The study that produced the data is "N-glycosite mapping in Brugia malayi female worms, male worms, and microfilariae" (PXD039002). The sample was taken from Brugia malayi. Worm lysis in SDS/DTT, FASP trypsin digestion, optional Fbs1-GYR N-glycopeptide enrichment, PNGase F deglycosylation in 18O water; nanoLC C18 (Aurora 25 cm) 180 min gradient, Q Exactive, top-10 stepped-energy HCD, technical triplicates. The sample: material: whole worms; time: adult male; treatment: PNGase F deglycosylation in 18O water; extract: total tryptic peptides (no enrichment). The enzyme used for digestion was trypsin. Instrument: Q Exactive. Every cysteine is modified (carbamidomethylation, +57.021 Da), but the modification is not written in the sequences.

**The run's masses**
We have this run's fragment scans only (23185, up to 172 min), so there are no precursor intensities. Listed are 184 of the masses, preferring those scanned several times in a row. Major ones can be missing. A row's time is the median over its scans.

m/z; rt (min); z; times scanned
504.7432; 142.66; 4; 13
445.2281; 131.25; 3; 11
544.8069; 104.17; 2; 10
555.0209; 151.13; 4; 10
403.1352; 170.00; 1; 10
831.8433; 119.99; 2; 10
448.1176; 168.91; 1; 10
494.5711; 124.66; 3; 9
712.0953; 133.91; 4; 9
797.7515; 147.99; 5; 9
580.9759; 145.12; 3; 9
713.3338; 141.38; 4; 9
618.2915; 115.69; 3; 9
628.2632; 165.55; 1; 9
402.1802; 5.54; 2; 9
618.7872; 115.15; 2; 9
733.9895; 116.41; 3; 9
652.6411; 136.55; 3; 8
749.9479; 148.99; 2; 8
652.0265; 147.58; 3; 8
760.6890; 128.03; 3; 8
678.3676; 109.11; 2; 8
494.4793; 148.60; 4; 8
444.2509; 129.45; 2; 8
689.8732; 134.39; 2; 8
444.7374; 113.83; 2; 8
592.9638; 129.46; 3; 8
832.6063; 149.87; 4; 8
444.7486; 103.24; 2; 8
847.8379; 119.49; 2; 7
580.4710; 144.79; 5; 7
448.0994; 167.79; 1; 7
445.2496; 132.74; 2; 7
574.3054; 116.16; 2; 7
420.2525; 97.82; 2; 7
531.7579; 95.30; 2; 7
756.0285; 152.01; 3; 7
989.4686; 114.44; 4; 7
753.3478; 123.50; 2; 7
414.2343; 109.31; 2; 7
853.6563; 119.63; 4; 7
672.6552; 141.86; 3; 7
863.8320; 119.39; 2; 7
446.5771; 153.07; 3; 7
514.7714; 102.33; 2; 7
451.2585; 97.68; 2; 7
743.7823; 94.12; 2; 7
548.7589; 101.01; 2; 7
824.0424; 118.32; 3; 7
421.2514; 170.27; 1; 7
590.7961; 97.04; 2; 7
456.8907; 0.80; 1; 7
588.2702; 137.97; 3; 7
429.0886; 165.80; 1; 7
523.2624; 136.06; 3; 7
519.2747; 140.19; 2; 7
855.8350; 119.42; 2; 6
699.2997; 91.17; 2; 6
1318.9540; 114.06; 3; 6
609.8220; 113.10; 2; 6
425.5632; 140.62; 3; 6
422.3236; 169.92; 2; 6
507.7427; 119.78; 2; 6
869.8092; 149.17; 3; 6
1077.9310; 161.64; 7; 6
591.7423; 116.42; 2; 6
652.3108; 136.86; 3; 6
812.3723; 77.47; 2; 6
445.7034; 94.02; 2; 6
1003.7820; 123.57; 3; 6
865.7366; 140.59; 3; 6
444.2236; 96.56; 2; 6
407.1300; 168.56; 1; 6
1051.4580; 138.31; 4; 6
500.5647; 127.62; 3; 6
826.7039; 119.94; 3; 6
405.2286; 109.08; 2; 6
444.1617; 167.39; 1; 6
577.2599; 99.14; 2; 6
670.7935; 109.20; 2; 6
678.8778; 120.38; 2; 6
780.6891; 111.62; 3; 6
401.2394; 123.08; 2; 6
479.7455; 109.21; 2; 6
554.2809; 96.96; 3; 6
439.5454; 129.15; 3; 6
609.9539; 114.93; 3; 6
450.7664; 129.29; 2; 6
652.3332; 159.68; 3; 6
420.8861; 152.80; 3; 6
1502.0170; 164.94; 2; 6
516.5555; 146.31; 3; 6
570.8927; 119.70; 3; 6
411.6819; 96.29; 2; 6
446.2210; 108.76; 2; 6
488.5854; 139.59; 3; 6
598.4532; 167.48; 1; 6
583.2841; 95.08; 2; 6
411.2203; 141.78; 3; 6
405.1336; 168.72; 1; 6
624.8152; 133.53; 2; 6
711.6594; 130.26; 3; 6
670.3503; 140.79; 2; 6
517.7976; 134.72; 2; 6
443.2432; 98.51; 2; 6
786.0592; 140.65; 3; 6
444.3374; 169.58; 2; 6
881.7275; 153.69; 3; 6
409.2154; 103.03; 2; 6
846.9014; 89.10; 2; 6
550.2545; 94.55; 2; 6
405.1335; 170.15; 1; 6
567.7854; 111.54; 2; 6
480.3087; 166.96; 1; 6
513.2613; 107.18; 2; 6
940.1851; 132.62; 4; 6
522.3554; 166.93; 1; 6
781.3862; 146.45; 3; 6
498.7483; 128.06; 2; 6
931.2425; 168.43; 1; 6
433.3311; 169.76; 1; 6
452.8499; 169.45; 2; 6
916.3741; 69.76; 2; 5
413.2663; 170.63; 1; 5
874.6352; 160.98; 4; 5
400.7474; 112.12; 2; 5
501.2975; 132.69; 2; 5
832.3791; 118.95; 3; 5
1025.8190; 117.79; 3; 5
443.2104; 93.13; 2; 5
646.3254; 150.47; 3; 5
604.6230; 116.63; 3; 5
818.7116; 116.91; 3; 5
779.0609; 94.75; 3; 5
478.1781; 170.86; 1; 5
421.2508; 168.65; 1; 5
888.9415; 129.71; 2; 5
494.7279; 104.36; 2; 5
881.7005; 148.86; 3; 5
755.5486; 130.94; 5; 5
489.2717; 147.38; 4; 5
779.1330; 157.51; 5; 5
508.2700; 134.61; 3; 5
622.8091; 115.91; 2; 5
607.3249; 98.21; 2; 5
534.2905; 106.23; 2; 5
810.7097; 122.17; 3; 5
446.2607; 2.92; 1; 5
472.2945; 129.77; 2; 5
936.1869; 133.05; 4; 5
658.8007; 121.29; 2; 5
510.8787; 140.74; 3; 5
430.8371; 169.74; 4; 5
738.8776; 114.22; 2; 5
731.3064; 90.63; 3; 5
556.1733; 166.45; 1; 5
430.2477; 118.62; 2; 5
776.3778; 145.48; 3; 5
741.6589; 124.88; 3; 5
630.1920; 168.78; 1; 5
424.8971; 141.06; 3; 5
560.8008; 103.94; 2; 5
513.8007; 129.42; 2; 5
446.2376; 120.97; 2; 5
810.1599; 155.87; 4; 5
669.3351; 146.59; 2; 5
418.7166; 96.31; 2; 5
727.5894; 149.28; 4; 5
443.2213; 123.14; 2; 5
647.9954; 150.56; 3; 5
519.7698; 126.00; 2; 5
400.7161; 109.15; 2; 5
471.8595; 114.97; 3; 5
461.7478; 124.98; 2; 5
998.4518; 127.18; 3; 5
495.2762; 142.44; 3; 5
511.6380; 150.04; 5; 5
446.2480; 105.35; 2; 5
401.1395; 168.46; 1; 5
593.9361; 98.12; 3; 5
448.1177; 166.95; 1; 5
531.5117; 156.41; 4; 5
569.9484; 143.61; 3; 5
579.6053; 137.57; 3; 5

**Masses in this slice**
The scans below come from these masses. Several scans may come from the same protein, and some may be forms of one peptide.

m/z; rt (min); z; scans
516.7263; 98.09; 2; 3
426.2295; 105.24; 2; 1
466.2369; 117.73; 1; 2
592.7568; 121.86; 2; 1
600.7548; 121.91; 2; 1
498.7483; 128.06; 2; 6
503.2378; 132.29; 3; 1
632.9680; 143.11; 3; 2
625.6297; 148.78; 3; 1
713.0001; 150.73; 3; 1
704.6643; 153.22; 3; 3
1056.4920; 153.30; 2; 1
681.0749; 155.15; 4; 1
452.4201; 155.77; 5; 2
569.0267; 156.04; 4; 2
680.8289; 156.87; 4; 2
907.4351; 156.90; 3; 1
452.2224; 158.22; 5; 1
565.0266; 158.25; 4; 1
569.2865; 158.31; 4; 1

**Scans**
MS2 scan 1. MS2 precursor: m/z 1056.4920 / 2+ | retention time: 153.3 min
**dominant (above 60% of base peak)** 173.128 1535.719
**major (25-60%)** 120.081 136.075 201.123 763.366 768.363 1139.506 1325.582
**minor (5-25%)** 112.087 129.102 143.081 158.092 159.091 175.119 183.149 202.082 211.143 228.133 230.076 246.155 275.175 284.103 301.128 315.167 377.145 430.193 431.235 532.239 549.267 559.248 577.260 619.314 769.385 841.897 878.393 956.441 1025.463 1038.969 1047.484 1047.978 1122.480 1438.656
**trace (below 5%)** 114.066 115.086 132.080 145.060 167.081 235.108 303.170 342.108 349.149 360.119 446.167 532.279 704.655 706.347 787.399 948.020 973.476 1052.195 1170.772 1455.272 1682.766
Sequence: SINDFPLWNFDGSSTGQAR
Match confidence: 99%
Peak labels:
- imm(R-NH3), 112.09
- imm(F), 120.08
- int GS, 145.06
- y1-NH3, 158.09
- imm(W), 159.09
- a2, 173.13
- y1, 175.12
- int PL-CO, 183.15
- b2, 201.12
- int ND-CO, 202.08
- int PL, 211.14
- int IN, 228.13
- int ND, 230.08
- y2, 246.16
- int WN, 301.13
- b3, 315.17
- int NDF, 377.15
- b4, 430.19
- y4, 431.24
- y5, 532.28
- a5, 549.27
- b5-H2O, 559.25
- b5, 577.26
- y6, 619.31
- y7, 706.35
- y8, 763.37
- y14(2+), 768.36
- b7-H2O, 769.39
- b7, 787.40
- y15(2+), 841.90
- y9, 878.39
- y17(2+), 956.44
- b8, 973.48
- y10, 1025.46
- precursor-H2O(2+), 1047.48
- precursor-NH3(2+), 1047.98
- y11-NH3, 1122.48
- y11, 1139.51
- y12, 1325.58
- y13, 1438.66
- y14, 1535.72

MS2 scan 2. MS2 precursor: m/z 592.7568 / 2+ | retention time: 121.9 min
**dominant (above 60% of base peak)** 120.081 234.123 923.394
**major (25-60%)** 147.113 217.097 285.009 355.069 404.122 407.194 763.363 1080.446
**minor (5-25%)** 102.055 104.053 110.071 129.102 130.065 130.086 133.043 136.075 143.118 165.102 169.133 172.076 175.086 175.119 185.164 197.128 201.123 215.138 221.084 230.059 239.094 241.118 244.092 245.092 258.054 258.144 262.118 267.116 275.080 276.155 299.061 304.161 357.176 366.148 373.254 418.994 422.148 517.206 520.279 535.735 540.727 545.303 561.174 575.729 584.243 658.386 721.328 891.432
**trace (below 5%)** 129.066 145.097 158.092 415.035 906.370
Sequence: NFCNEIMEK
Match confidence: 99%
Peak labels:
- imm(E), 102.06
- imm(M), 104.05
- imm(F), 120.08
- y1-H2O, 129.10
- y1-NH3, 130.09
- imm(C(cam)), 133.04
- y1, 147.11
- a2, 234.12
- int NE, 244.09
- b2-NH3, 245.09
- y2-H2O, 258.14
- b2, 262.12
- int CN, 275.08
- y2, 276.16
- int NEI, 357.18
- int CNE, 404.12
- y3, 407.19
- b3, 422.15
- int CNEI, 517.21
- y4, 520.28
- y8(2+), 535.74
- precursor-NH3(2+), 584.24
- y6, 763.36
- y7-NH3, 906.37
- y7, 923.39

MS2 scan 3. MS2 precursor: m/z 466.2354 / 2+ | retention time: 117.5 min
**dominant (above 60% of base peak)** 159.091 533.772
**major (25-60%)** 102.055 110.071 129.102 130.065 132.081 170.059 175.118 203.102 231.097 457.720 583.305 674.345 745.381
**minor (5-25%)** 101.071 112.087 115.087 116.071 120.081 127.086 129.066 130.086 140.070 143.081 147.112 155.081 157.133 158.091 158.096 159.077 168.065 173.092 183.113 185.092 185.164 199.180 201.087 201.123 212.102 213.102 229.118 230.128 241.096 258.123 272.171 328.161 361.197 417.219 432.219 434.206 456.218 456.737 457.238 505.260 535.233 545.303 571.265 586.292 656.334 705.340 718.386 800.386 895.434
Sequence: WAELQER
Match confidence: 99%
Peak labels:
- imm(Q), 101.07
- imm(E), 102.06
- imm(R-NH3), 112.09
- y1-NH3, 158.09
- imm(W), 159.09
- y1, 175.12
- a2, 230.13
- b2, 258.12
- y3, 432.22
- precursor-NH3(2+), 457.72
- y4, 545.30
- y5-H2O, 656.33
- y5, 674.35
- y6, 745.38

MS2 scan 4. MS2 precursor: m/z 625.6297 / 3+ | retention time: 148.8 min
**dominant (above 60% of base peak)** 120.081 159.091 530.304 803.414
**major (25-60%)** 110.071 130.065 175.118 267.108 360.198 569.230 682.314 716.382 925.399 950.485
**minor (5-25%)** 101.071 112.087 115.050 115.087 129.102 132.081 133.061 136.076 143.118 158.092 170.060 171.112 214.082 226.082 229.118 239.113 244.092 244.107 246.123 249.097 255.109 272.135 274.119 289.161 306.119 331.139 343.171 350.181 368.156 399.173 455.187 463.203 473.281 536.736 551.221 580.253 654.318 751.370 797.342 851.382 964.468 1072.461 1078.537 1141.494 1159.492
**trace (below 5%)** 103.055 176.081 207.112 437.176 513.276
Sequence: HETSNIDQFSWGIANR
Match confidence: 99%
Peak labels:
- imm(Q), 101.07
- imm(H), 110.07
- imm(R-NH3), 112.09
- imm(F), 120.08
- int GI-CO, 143.12
- y1-NH3, 158.09
- imm(W), 159.09
- int GI, 171.11
- y1, 175.12
- int ID, 229.12
- a2, 239.11
- int DQ, 244.09
- int WG, 244.11
- int SW-CO, 246.12
- b2-H2O, 249.10
- b2, 267.11
- y2-NH3, 272.14
- int SW, 274.12
- y2, 289.16
- int SWG, 331.14
- y3-NH3, 343.17
- y6-NH3(2+), 350.18
- y3, 360.20
- b3, 368.16
- b7(2+), 399.17
- b4-H2O, 437.18
- b4, 455.19
- b8(2+), 463.20
- y4, 473.28
- y5-NH3, 513.28
- y5, 530.30
- b9(2+), 536.74
- b5-H2O, 551.22
- b5, 569.23
- b10(2+), 580.25
- a6, 654.32
- b6, 682.31
- y6, 716.38
- b7, 797.34
- y7, 803.41
- b8, 925.40
- y8, 950.49
- b9, 1072.46
- y9, 1078.54
- b10-H2O, 1141.49
- b10, 1159.49

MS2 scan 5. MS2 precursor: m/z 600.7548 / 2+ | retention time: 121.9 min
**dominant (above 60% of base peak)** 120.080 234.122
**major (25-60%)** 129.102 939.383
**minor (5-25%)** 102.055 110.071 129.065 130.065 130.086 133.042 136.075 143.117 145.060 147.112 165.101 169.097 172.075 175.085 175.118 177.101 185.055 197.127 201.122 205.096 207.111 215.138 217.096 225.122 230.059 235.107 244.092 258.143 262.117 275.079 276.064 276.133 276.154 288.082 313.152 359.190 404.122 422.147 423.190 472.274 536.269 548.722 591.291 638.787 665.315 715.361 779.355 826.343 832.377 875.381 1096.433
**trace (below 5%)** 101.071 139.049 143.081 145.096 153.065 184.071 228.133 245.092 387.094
Against scan 2, the neutral mass is about 16.00 Da heavier. Shared peaks include that scan's b2, b3, y1 and y2. Moved by the same mass: that scan's y3 to 423.19, y4 to 536.27, y6 to 779.36, y7 to 939.38.
Sequence: NFCNEIM[Oxidation]EK
Match confidence: 99%
Peak labels:
- imm(E), 102.06
- imm(F), 120.08
- y1-H2O, 129.10
- y1-NH3, 130.09
- imm(C(cam)), 133.04
- y1, 147.11
- a2, 234.12
- int NE, 244.09
- b2-NH3, 245.09
- y2-H2O, 258.14
- b2, 262.12
- int CN, 275.08
- y2, 276.15
- y3-CH4SO, 359.19
- int CNE, 404.12
- b3, 422.15
- y3, 423.19
- y4-CH4SO, 472.27
- y4, 536.27
- y5, 665.32
- y6-CH4SO, 715.36
- y6, 779.36
- y7, 939.38

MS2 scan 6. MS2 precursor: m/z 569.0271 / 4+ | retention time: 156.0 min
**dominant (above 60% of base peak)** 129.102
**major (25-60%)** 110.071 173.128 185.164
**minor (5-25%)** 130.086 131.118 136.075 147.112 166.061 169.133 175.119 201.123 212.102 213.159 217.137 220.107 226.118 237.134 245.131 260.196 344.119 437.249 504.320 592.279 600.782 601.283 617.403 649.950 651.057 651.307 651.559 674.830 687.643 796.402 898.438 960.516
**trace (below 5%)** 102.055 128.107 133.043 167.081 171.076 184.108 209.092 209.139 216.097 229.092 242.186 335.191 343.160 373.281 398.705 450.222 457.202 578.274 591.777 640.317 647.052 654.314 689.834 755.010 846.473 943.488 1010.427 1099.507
Sequence: no peptide assigned

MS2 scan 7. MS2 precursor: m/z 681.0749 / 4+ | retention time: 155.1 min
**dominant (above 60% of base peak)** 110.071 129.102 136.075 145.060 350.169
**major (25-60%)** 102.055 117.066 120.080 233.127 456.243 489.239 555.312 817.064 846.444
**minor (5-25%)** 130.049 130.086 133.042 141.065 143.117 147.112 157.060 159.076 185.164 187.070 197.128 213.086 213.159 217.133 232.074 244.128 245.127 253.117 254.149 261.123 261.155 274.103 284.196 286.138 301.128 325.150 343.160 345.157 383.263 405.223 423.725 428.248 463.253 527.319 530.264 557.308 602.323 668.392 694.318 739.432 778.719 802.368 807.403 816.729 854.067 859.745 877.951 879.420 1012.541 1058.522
Sequence: SGEN[Deamidated]SDTYLKPVAHYPDPFLGGNNK
Match confidence: 65%
Peak labels:
- imm(E), 102.06
- imm(H), 110.07
- a2, 117.07
- imm(F), 120.08
- y1-H2O, 129.10
- y1-NH3, 130.09
- imm(Y), 136.08
- b2, 145.06
- y1, 147.11
- int GE-CO, 159.08
- int GE, 187.07
- int PV, 197.13
- int PD, 213.09
- int PF-CO, 217.13
- int YP-CO, 233.13
- y2-NH3, 244.13
- int PF, 245.13
- int YP, 261.12
- y2, 261.16
- b3, 274.10
- int HY, 301.13
- int PVAH, 405.22
- y8(2+), 423.73
- y5, 489.24
- y6, 602.32
- y22(3+), 816.73
- y22(3+) 13C, 817.06
- y8, 846.44
- y23(3+), 859.75
- y10, 1058.52

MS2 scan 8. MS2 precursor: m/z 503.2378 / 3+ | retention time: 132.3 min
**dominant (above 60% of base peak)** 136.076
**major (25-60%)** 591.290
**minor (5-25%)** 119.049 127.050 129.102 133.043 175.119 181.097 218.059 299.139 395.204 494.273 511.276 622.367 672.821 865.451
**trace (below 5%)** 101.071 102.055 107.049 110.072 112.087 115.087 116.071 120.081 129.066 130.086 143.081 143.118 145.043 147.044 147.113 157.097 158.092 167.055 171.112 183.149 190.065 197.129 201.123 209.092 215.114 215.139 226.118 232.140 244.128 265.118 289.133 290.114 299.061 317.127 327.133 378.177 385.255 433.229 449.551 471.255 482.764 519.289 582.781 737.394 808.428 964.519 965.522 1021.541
Sequence: YYCGVGADKVYGR
Match confidence: 99%
Peak labels:
- int GA-CO, 101.07
- imm(R-NH3), 112.09
- int GA, 129.07
- int GV-CO, 129.10
- imm(C(cam)), 133.04
- imm(Y), 136.08
- int GV, 157.10
- y1-NH3, 158.09
- y1, 175.12
- int CG-CO, 190.07
- y2-NH3, 215.11
- int CG, 218.06
- y2, 232.14
- int DK, 244.13
- a2, 299.14
- int CGV, 317.13
- b2, 327.13
- y3-NH3, 378.18
- y3, 395.20
- y8(2+), 433.23
- y9(2+), 482.76
- y4, 494.27
- y10(2+), 511.28
- y11-NH3(2+), 582.78
- y11(2+), 591.29
- y5, 622.37
- y12(2+), 672.82
- y6, 737.39
- y7, 808.43
- y8, 865.45
- y9, 964.52
- y9 13C, 965.52
- y10, 1021.54

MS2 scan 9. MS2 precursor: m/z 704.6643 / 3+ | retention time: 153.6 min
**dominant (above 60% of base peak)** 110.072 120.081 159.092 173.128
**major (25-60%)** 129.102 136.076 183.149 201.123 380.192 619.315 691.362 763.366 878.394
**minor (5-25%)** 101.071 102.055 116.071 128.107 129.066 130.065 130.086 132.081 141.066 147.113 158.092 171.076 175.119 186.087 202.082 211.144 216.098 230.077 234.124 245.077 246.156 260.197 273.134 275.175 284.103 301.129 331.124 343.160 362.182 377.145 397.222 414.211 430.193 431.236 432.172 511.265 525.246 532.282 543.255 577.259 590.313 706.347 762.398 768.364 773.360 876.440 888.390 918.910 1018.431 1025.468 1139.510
Same neutral mass as scan 1, in a different charge state and at about the same time. Recurring here: scan 1's y5, y6, y7, y8, y9, y10, y11 and y14(2+).
Sequence: SINDFPLWNFDGSSTGQAR
Match confidence: 99%
Peak labels:
- imm(Q), 101.07
- imm(F), 120.08
- y1-NH3, 158.09
- imm(W), 159.09
- a2, 173.13
- y1, 175.12
- int PL-CO, 183.15
- int GQ, 186.09
- b2, 201.12
- int ND-CO, 202.08
- int PL, 211.14
- int ND, 230.08
- y2, 246.16
- int WN-CO, 273.13
- int WN, 301.13
- int IND, 343.16
- int NDF, 377.15
- int PLW, 397.22
- y4-NH3, 414.21
- b4, 430.19
- y4, 431.24
- int PLWN, 511.27
- y5, 532.28
- b5, 577.26
- y6, 619.32
- y7, 706.35
- y8, 763.37
- y14(2+), 768.36
- int PLWNFD, 773.36
- y9, 878.39
- y10, 1025.47
- y11, 1139.51

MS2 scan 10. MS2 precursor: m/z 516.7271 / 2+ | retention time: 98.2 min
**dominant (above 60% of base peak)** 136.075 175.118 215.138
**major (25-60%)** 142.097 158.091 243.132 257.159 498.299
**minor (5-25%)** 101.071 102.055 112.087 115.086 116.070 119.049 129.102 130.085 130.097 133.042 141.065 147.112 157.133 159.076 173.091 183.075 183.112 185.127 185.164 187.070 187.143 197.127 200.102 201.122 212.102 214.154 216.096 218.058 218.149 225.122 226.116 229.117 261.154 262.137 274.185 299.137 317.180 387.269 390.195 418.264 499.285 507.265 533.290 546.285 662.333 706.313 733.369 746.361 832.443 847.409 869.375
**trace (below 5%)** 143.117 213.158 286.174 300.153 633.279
Compared with scan 8, this peptide measures about 475.25 Da lighter. Moved by the same mass: that scan's y5 to 147.11 (y1 here), y6 to 262.14 (y2 here), y8 to 390.20 (y4 here), y10 to 546.29 (y6 here).
Sequence: YYCGVGADK
Match confidence: 99%
Peak labels:
- y1-H2O, 129.10
- y1-NH3, 130.09
- imm(C(cam)), 133.04
- imm(Y), 136.08
- y1, 147.11
- y2, 262.14
- a2, 299.14
- y4, 390.20
- y6, 546.29
- y7, 706.31
- y8, 869.38
Likely co-fragmented peptide: IATLQEDNK [z=2] - b2 185.13, y2 261.15, b3 286.17, y5 633.28, y6 746.36, y7 847.41

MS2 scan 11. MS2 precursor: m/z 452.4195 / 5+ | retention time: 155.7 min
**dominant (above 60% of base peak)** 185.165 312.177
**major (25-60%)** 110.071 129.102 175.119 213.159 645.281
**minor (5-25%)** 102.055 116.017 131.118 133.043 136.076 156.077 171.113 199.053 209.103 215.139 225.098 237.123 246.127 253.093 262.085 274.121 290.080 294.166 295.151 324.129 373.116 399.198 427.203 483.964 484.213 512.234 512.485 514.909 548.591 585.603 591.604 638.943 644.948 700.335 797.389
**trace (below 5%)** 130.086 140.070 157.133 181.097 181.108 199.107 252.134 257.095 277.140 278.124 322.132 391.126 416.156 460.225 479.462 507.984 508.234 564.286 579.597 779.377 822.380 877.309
Sequence: LVLCETYDHAMKPTATN[Deamidated]HR
Match confidence: 99%
Peak labels:
- imm(E), 102.06
- imm(H), 110.07
- imm(C(cam)), 133.04
- imm(Y), 136.08
- int PT-CO, 171.11
- y1, 175.12
- int PT-H2O, 181.10
- int HA-CO, 181.11
- a2, 185.17
- int PT, 199.11
- int HA, 209.10
- b2, 213.16
- int DH-CO, 225.10
- int LC-CO, 246.13
- int DH, 253.09
- int CE-CO, 262.09
- int LC, 274.12
- int CE, 290.08
- y2-H2O, 294.17
- y2-NH3, 295.15
- y2, 312.18
- int DHA, 324.13
- int CET-H2O, 373.12
- int CET, 391.13
- y7(2+), 399.20
- int YDH, 416.16
- y3, 427.20
- y13(3+), 514.91
- y14(3+), 548.59
- y10(2+), 564.29
- y15(3+), 591.60
- y16(3+), 644.95
- y16(3+) 13C, 645.28
- y6, 700.34
- y7-H2O, 779.38
- y7, 797.39
- y14(2+), 822.38

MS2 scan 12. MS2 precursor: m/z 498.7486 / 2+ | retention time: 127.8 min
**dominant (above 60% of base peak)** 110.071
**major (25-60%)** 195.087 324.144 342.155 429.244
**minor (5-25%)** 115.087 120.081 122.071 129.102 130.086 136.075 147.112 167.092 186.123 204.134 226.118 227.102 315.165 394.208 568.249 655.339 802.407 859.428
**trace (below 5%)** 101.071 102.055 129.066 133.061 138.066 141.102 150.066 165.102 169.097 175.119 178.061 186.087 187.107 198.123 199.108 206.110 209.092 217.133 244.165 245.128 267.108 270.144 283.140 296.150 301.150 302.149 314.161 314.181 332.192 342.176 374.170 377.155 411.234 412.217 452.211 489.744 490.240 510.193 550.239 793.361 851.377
Sequence: HGFPEPQGK
Match confidence: 99%
Peak labels:
- imm(Q), 101.07
- imm(E), 102.06
- imm(H), 110.07
- imm(F), 120.08
- y1-H2O, 129.10
- y1-NH3, 130.09
- y1, 147.11
- a2, 167.09
- int QG, 186.09
- y2-H2O, 186.12
- y2-NH3, 187.11
- b2, 195.09
- int PQ-CO, 198.12
- int PE-CO, 199.11
- y2, 204.13
- int PE-H2O, 209.09
- int FP-CO, 217.13
- int PQ, 226.12
- int PE, 227.10
- int FP, 245.13
- int PQG, 283.14
- int GFP, 302.15
- a3, 314.16
- y3-H2O, 314.18
- y3-NH3, 315.17
- b3-H2O, 324.14
- y3, 332.19
- b3, 342.16
- int FPE, 374.17
- y4-H2O, 411.23
- y4-NH3, 412.22
- y4, 429.24
- int PEPQ, 452.21
- precursor-H2O(2+), 489.74
- b5-H2O, 550.24
- b5, 568.25
- y6, 655.34
- b7, 793.36
- y7, 802.41
- y8, 859.43

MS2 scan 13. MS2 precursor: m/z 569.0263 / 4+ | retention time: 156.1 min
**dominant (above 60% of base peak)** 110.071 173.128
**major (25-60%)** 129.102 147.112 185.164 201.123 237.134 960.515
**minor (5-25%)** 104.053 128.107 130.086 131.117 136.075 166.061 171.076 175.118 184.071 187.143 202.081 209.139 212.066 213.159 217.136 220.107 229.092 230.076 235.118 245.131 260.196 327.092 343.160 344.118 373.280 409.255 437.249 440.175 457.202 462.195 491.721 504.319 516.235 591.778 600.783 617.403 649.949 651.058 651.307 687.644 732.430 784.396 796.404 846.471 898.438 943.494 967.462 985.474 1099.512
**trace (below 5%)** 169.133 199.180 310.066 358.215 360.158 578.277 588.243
Sequence: LVLCETYDHAM[Oxidation]KPTATNHR
Match confidence: 45%
Also possible: NNDHYEVNIEGNICNLLIK picked at isotope +1 (15%)
More than one sequence is compatible with the scan.
Peak labels, assuming the first:
- imm(M), 104.05
- imm(H), 110.07
- imm(Y), 136.08
- y1, 175.12
- a2, 185.16
- b2, 213.16
- y16(3+), 649.95
- y17(3+), 687.64
- y7, 796.40

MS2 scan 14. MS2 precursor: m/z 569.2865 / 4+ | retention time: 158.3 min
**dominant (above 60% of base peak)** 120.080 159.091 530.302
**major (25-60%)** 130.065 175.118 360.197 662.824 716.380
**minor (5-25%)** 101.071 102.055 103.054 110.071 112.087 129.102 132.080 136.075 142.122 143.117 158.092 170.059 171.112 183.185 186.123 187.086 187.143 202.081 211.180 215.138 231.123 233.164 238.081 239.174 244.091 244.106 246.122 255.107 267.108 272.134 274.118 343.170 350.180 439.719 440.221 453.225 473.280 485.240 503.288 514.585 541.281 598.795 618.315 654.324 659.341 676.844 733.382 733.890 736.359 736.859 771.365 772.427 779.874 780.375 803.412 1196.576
Against scan 4, this peptide measures about 399.25 Da heavier. The peaks in common include scan 4's y1, y3, y4, y5, y6 and y7. Shifted by that mass, divided by the ion's charge: that scan's b7 to 1196.58 (b11 here), b7(2+) to 598.80 (b11(2+) here), b8(2+) to 662.82 (b12(2+) here), b9(2+) to 736.36 (b13(2+) here), b10(2+) to 779.87 (b14(2+) here).
Sequence: LTGKHETSNIDQFSWGIANR
Match confidence: 99%
Peak labels:
- imm(Q), 101.07
- imm(E), 102.06
- imm(H), 110.07
- imm(R-NH3), 112.09
- imm(F), 120.08
- int GI-CO, 143.12
- y1-NH3, 158.09
- imm(W), 159.09
- int GI, 171.11
- y1, 175.12
- int GK, 186.12
- a2, 187.14
- int SN, 202.08
- b2, 215.14
- int DQ, 244.09
- int WG, 244.11
- int SW-CO, 246.12
- int HE, 267.11
- y2-NH3, 272.13
- int SW, 274.12
- y3-NH3, 343.17
- y6-NH3(2+), 350.18
- y3, 360.20
- y4, 473.28
- y5, 530.30
- b10(2+), 541.28
- b11(2+), 598.80
- b12(2+), 662.82
- y6, 716.38
- b13(2+), 736.36
- b13(2+) 13C, 736.86
- b14-NH3(2+), 771.37
- b14(2+), 779.87
- b14(2+) 13C, 780.38
- y7, 803.41
- b11, 1196.58

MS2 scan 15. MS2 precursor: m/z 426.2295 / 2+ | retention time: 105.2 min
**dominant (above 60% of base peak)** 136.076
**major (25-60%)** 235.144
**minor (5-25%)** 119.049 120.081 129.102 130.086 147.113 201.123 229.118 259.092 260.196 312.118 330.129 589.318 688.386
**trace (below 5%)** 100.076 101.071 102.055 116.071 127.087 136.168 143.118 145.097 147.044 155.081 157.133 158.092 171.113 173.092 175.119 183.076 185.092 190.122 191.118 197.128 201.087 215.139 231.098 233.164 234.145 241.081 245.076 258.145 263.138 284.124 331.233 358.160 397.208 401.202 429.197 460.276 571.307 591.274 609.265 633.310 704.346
Sequence: YVEEAIK
Match confidence: 99%
Peak labels:
- imm(E), 102.06
- y1-H2O, 129.10
- y1-NH3, 130.09
- imm(Y), 136.08
- y1, 147.11
- int EA-CO, 173.09
- int EA-H2O, 183.08
- int EA, 201.09
- int VE-CO, 201.12
- int VE, 229.12
- int EE-CO, 231.10
- a2, 235.14
- int EE-H2O, 241.08
- int EE, 259.09
- y2, 260.20
- b2, 263.14
- int EEA-H2O, 312.12
- int EEA, 330.13
- y3, 331.23
- int VEE, 358.16
- int VEEA, 429.20
- y4, 460.28
- y5-H2O, 571.31
- y5, 589.32
- y6, 688.39

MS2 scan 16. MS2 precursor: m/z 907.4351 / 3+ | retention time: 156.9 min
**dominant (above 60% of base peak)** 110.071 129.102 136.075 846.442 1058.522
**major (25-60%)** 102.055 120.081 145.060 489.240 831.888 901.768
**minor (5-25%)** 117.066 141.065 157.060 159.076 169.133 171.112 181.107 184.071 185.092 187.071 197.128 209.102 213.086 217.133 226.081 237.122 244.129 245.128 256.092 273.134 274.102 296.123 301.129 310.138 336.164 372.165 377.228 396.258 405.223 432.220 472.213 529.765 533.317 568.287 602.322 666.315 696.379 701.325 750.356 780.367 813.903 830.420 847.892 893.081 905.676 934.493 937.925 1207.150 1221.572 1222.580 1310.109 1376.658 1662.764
Sequence: SGENSDTYLKPVAHYPDPFLGGNNK
Match confidence: 90%
Peak labels:
- imm(E), 102.06
- imm(H), 110.07
- a2, 117.07
- imm(F), 120.08
- y1-H2O, 129.10
- imm(Y), 136.08
- b2, 145.06
- int GE-CO, 159.08
- int PV-CO, 169.13
- int VA, 171.11
- int AH-CO, 181.11
- int PD-CO, 185.09
- int GE, 187.07
- int PV, 197.13
- int AH, 209.10
- int PD, 213.09
- int PF-CO, 217.13
- y2-NH3, 244.13
- int PF, 245.13
- b3-H2O, 256.09
- int HY-CO, 273.13
- b3, 274.10
- int HY, 301.13
- int PDP, 310.14
- int AHY, 372.17
- int KPVA, 396.26
- int PVAH, 405.22
- y4, 432.22
- y5-NH3, 472.21
- y5, 489.24
- y10(2+), 529.77
- int PVAHY, 568.29
- y6, 602.32
- b14(2+), 750.36
- b15(2+), 831.89
- y8, 846.44
- b17(2+), 937.93
- y10, 1058.52
- y11, 1221.57
- y11 13C, 1222.58
- b15, 1662.76

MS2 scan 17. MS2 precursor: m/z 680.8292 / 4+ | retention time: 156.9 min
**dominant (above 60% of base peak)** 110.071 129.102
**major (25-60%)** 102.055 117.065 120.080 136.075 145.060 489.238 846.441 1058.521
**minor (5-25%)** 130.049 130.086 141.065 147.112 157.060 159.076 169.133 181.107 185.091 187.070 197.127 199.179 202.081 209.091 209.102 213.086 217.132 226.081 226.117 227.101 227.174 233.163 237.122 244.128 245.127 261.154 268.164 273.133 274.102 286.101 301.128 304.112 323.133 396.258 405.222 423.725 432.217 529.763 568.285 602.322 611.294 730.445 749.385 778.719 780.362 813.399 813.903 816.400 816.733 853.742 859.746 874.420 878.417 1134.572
The same neutral mass as scan 16, in a different charge state and at about the same time. The peaks in common include that scan's b2, b3, y4, y5, y6, y8, y10 and y10(2+).
Sequence: SGENSDTYLKPVAHYPDPFLGGNNK
Match confidence: 99%
Peak labels:
- imm(E), 102.06
- imm(H), 110.07
- a2, 117.07
- imm(F), 120.08
- y1-H2O, 129.10
- y1-NH3, 130.09
- imm(Y), 136.08
- b2, 145.06
- y1, 147.11
- int GE-CO, 159.08
- int PV-CO, 169.13
- int AH-CO, 181.11
- int PD-CO, 185.09
- int GE, 187.07
- int PV, 197.13
- int NS, 202.08
- int AH, 209.10
- int PD, 213.09
- int PF-CO, 217.13
- y2-NH3, 244.13
- int PF, 245.13
- y2, 261.15
- int PVA, 268.16
- int HY-CO, 273.13
- b3, 274.10
- int SDT-H2O, 286.10
- int HY, 301.13
- int SDT, 304.11
- int KPVA, 396.26
- int PVAH, 405.22
- y8(2+), 423.73
- y4, 432.22
- y5, 489.24
- y10(2+), 529.76
- int PVAHY, 568.29
- y6, 602.32
- y11(2+), 611.29
- y7, 749.39
- y15(2+), 813.40
- y15(2+) 13C, 813.90
- y22(3+), 816.40
- y22(3+) 13C, 816.73
- y8, 846.44
- y24(3+), 878.42
- y10, 1058.52

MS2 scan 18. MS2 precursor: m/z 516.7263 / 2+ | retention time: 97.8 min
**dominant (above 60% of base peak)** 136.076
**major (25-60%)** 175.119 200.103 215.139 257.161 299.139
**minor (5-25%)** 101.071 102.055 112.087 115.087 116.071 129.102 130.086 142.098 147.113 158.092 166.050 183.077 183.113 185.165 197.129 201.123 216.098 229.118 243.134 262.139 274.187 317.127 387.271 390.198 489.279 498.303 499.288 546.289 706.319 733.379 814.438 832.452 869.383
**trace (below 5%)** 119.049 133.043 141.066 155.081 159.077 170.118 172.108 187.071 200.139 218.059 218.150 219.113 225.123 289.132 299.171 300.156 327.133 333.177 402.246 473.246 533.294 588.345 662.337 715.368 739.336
Same precursor as scan 10 and at about the same time. The peaks in common include scan 10's y1, y2, y4, y6, y7 and y8.
Sequence: YYCGVGADK
Match confidence: 99%
Peak labels:
- y1-H2O, 129.10
- y1-NH3, 130.09
- imm(C(cam)), 133.04
- imm(Y), 136.08
- y1, 147.11
- y2, 262.14
- a2, 299.14
- int CGV, 317.13
- b2, 327.13
- y3, 333.18
- y4, 390.20
- y6, 546.29
- y7, 706.32
- y8, 869.38

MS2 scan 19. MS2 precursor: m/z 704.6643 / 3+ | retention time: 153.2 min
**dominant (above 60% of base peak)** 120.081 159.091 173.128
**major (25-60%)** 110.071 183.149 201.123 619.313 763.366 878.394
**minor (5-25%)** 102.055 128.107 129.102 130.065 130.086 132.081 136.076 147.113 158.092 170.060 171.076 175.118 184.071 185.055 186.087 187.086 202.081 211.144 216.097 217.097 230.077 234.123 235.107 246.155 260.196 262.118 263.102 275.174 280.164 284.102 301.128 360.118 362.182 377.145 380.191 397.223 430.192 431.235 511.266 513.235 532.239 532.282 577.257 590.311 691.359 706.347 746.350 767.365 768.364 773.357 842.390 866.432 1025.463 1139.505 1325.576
The same precursor as scan 9 and at about the same time. Recurring here: scan 9's y5, y6, y7, y8, y9, y10, y11 and y14(2+).
Sequence: SINDFPLWNFDGSSTGQAR
Match confidence: 99%
Peak labels:
- imm(F), 120.08
- y1-NH3, 158.09
- imm(W), 159.09
- a2, 173.13
- y1, 175.12
- int PL-CO, 183.15
- int GQ, 186.09
- b2, 201.12
- int ND-CO, 202.08
- int PL, 211.14
- int ND, 230.08
- int NF-CO, 234.12
- int DF-CO, 235.11
- y2, 246.16
- int NF, 262.12
- int DF, 263.10
- int WN, 301.13
- int NDF, 377.15
- int PLW, 397.22
- b4, 430.19
- y4, 431.24
- int PLWN, 511.27
- y10(2+), 513.24
- y5, 532.28
- b5, 577.26
- y6, 619.31
- y7, 706.35
- y8, 763.37
- y14(2+), 768.36
- int PLWNFD, 773.36
- y9, 878.39
- y10, 1025.46
- y11, 1139.51
- y12, 1325.58

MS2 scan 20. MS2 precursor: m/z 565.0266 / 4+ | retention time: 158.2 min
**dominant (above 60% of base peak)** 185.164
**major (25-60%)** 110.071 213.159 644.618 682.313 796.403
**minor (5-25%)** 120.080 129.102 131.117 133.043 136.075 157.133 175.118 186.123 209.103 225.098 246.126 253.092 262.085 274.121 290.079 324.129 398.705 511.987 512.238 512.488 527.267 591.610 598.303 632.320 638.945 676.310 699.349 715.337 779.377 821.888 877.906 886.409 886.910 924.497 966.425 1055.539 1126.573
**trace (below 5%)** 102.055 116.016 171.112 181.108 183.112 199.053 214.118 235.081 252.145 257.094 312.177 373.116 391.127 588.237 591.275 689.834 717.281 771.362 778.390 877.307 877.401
Relative to scan 11, this peptide measures about 0.98 Da lighter. Shared peaks include scan 11's b2, y1 and y2. Shifted by that mass, divided by the ion's charge: scan 11's y6 to 699.35, y7 to 796.40, y7(2+) to 398.71, y14(2+) to 821.89, y15(3+) to 591.28.
Sequence: LVLCETYDHAMKPTATNHR
Match confidence: 99%
Peak labels:
- imm(E), 102.06
- imm(H), 110.07
- imm(C(cam)), 133.04
- imm(Y), 136.08
- y1, 175.12
- int HA-CO, 181.11
- a2, 185.16
- int HA, 209.10
- b2, 213.16
- int DH-CO, 225.10
- int LC-CO, 246.13
- int DH, 253.09
- int CE-CO, 262.09
- int LC, 274.12
- int CE, 290.08
- y2, 312.18
- int DHA, 324.13
- int CET-H2O, 373.12
- int CET, 391.13
- y7(2+), 398.71
- y17(4+), 511.99
- y17(4+) 13C, 512.24
- y17(4+) 13C2, 512.49
- y4, 527.27
- y15(3+), 591.28
- y15(3+) 13C, 591.61
- y5, 598.30
- y11(2+), 632.32
- y16(3+), 644.62
- y17(3+), 682.31
- y12(2+), 689.83
- y6, 699.35
- y18(3+), 715.34
- y13(2+), 771.36
- y7-H2O, 778.39
- y7-NH3, 779.38
- y7, 796.40
- y14(2+), 821.89
- y15-H2O(2+), 877.40
- y15-H2O(2+) 13C, 877.91
- y15(2+), 886.41
- y15(2+) 13C, 886.91
- y8, 924.50
- y16(2+), 966.43
- y9, 1055.54
- y10, 1126.57

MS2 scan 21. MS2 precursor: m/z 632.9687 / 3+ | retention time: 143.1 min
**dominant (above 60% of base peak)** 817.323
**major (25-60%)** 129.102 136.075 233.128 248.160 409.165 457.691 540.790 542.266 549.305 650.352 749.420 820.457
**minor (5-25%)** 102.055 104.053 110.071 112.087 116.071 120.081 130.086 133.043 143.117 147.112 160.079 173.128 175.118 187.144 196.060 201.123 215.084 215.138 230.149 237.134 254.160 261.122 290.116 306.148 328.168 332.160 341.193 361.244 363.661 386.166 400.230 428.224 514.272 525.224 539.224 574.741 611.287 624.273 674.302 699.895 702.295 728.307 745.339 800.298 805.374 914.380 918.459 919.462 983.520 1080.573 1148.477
Sequence: RPSSNCDPYAVTGMLTK
Match confidence: 99%
Peak labels:
- imm(M), 104.05
- imm(R-NH3), 112.09
- y2-NH3(2+), 116.07
- y1-H2O, 129.10
- y1-NH3, 130.09
- imm(C(cam)), 133.04
- imm(Y), 136.08
- y1, 147.11
- int VT-CO, 173.13
- int LT-CO, 187.14
- int VT, 201.12
- int LT, 215.14
- y2-H2O, 230.15
- int PY-CO, 233.13
- b2-NH3, 237.13
- y2, 248.16
- b2, 254.16
- int PY, 261.12
- int TGM, 290.12
- int PYA, 332.16
- b3, 341.19
- y3, 361.24
- int PSSN, 386.17
- a4, 400.23
- b7(2+), 409.17
- b4, 428.22
- b8(2+), 457.69
- a5, 514.27
- b9(2+), 539.22
- y10(2+), 540.79
- b5, 542.27
- y5, 549.31
- b10(2+), 574.74
- b11(2+), 624.27
- y6, 650.35
- a6, 674.30
- b6, 702.30
- y7, 749.42
- b7-NH3, 800.30
- b7, 817.32
- y8, 820.46
- b8, 914.38
- y9, 983.52
- y10, 1080.57
- b10, 1148.48

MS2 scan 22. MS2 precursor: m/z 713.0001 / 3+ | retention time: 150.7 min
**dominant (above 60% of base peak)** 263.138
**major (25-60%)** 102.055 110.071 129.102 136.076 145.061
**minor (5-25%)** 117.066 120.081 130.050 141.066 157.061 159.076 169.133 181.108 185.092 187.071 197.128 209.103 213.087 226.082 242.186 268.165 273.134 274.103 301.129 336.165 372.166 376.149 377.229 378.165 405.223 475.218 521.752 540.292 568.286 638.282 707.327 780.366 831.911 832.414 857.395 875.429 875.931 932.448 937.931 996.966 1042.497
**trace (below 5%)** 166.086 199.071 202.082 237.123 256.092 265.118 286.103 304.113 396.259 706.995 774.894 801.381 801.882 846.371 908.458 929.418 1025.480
Compared with scan 16, the neutral mass is about 583.30 Da lighter. Recurring here: scan 16's b2, b3 and b17(2+). Shifted by that mass: that scan's y8 to 263.14 (y2 here), y10 to 475.22 (y4 here), y11 to 638.28 (y5 here).
Sequence: SGENSDTYLKPVAHYPDPF
Match confidence: 99%
Peak labels:
- imm(E), 102.06
- imm(H), 110.07
- a2, 117.07
- imm(F), 120.08
- imm(Y), 136.08
- b2, 145.06
- int GE-CO, 159.08
- y1, 166.09
- int PV-CO, 169.13
- int AH-CO, 181.11
- int PD-CO, 185.09
- int GE, 187.07
- int PV, 197.13
- int NS, 202.08
- int AH, 209.10
- int PD, 213.09
- int TY-CO, 237.12
- int LK, 242.19
- b3-H2O, 256.09
- y2, 263.14
- int TY, 265.12
- int PVA, 268.17
- int HY-CO, 273.13
- b3, 274.10
- int SDT-H2O, 286.10
- int HY, 301.13
- int SDT, 304.11
- int AHY, 372.17
- int YPD, 376.15
- y3, 378.17
- int KPVA, 396.26
- int PVAH, 405.22
- y4, 475.22
- y9(2+), 521.75
- int PVAHY, 568.29
- y5, 638.28
- precursor-H2O(3+), 707.00
- precursor-NH3(3+), 707.33
- y14(2+), 831.91
- y14(2+) 13C, 832.41
- y7, 846.37
- y15(2+), 875.43
- y15(2+) 13C, 875.93
- b17-NH3(2+), 929.42
- y16(2+), 932.45
- b17(2+), 937.93
- y17(2+), 996.97
- y18(2+), 1025.48
- y9, 1042.50

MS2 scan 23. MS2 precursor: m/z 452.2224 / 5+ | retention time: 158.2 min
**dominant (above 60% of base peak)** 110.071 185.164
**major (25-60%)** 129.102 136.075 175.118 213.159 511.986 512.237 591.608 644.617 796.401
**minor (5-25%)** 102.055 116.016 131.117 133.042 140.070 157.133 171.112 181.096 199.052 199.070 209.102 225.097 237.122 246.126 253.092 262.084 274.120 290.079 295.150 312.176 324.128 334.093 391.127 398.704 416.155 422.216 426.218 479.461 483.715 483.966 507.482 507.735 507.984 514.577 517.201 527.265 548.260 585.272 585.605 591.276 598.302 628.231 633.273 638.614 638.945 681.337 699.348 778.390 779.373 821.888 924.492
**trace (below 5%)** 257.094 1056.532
Same neutral mass as scan 20, in a different charge state and at about the same time. The peaks in common include that scan's y5, y6, y7, y7(2+), y8, y14(2+), y15(3+) and y16(3+).
Sequence: LVLCETYDHAMKPTATNHR
Match confidence: 99%
Peak labels:
- imm(E), 102.06
- imm(H), 110.07
- imm(C(cam)), 133.04
- imm(Y), 136.08
- y1, 175.12
- a2, 185.16
- int HA, 209.10
- b2, 213.16
- int DH-CO, 225.10
- int LC-CO, 246.13
- int DH, 253.09
- int CE-CO, 262.08
- int LC, 274.12
- int CE, 290.08
- y2-NH3, 295.15
- y2, 312.18
- int DHA, 324.13
- int CET, 391.13
- y7(2+), 398.70
- int YDH, 416.16
- y3, 426.22
- y13(3+), 514.58
- int TYDH, 517.20
- y4, 527.27
- y14(3+), 548.26
- y15(3+), 591.28
- y15(3+) 13C, 591.61
- y5, 598.30
- y16(3+), 644.62
- y6-H2O, 681.34
- y6, 699.35
- y7-H2O, 778.39
- y7-NH3, 779.37
- y7, 796.40
- y14(2+), 821.89
- y8, 924.49

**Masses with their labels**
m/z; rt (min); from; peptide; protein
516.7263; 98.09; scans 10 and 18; YYCGVGADK; glutamine synthetase (A0A4E9F1V3)
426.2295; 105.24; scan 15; YVEEAIK; glutamine synthetase (A0A4E9F1V3)
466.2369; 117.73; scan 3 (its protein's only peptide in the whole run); WAELQER; Bm10153 (A0A0H5BRY2) (rests on one peptide)
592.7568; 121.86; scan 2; NFCNEIMEK; glutamine synthetase (A0A4E9F1V3)
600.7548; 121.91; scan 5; NFCNEIM[Oxidation]EK; glutamine synthetase (A0A4E9F1V3)
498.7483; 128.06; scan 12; HGFPEPQGK; glutamine synthetase (A0A4E9F1V3)
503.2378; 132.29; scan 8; YYCGVGADKVYGR; glutamine synthetase (A0A4E9F1V3)
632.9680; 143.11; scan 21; RPSSNCDPYAVTGMLTK; glutamine synthetase (A0A4E9F1V3)
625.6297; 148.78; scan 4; HETSNIDQFSWGIANR; glutamine synthetase (A0A4E9F1V3)
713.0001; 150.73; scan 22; SGENSDTYLKPVAHYPDPF; glutamine synthetase (A0A4E9F1V3)
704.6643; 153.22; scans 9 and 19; SINDFPLWNFDGSSTGQAR; glutamine synthetase (A0A4E9F1V3)
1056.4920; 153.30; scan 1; SINDFPLWNFDGSSTGQAR; glutamine synthetase (A0A4E9F1V3)
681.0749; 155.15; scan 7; SGEN[Deamidated]SDTYLKPVAHYPDPFLGGNNK (uncertain); glutamine synthetase (A0A4E9F1V3), if the peptide is right
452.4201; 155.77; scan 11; LVLCETYDHAMKPTATN[Deamidated]HR; glutamine synthetase (A0A4E9F1V3)
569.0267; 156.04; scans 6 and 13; LVLCETYDHAM[Oxidation]KPTATNHR (only a guess); glutamine synthetase (A0A4E9F1V3), if the peptide is right
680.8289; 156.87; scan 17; SGENSDTYLKPVAHYPDPFLGGNNK; glutamine synthetase (A0A4E9F1V3)
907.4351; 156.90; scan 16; SGENSDTYLKPVAHYPDPFLGGNNK; glutamine synthetase (A0A4E9F1V3)
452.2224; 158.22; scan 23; LVLCETYDHAMKPTATNHR; glutamine synthetase (A0A4E9F1V3)
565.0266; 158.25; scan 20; LVLCETYDHAMKPTATNHR; glutamine synthetase (A0A4E9F1V3)
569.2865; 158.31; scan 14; LTGKHETSNIDQFSWGIANR; glutamine synthetase (A0A4E9F1V3)

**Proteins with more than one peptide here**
- Scans 1, 2, 4, 5, 8, 9, 10, 11, 12, 14, 15, 16, 17, 18, 19, 20, 21, 22 and 23: 12 peptides of glutamine synthetase (Bm13752, A0A4E9F1V3). These scans cover residues 54-125, 154-175, 273-279, 304-323 and 345-361 of its 366 residues. Scans 7 and 13 may belong here too.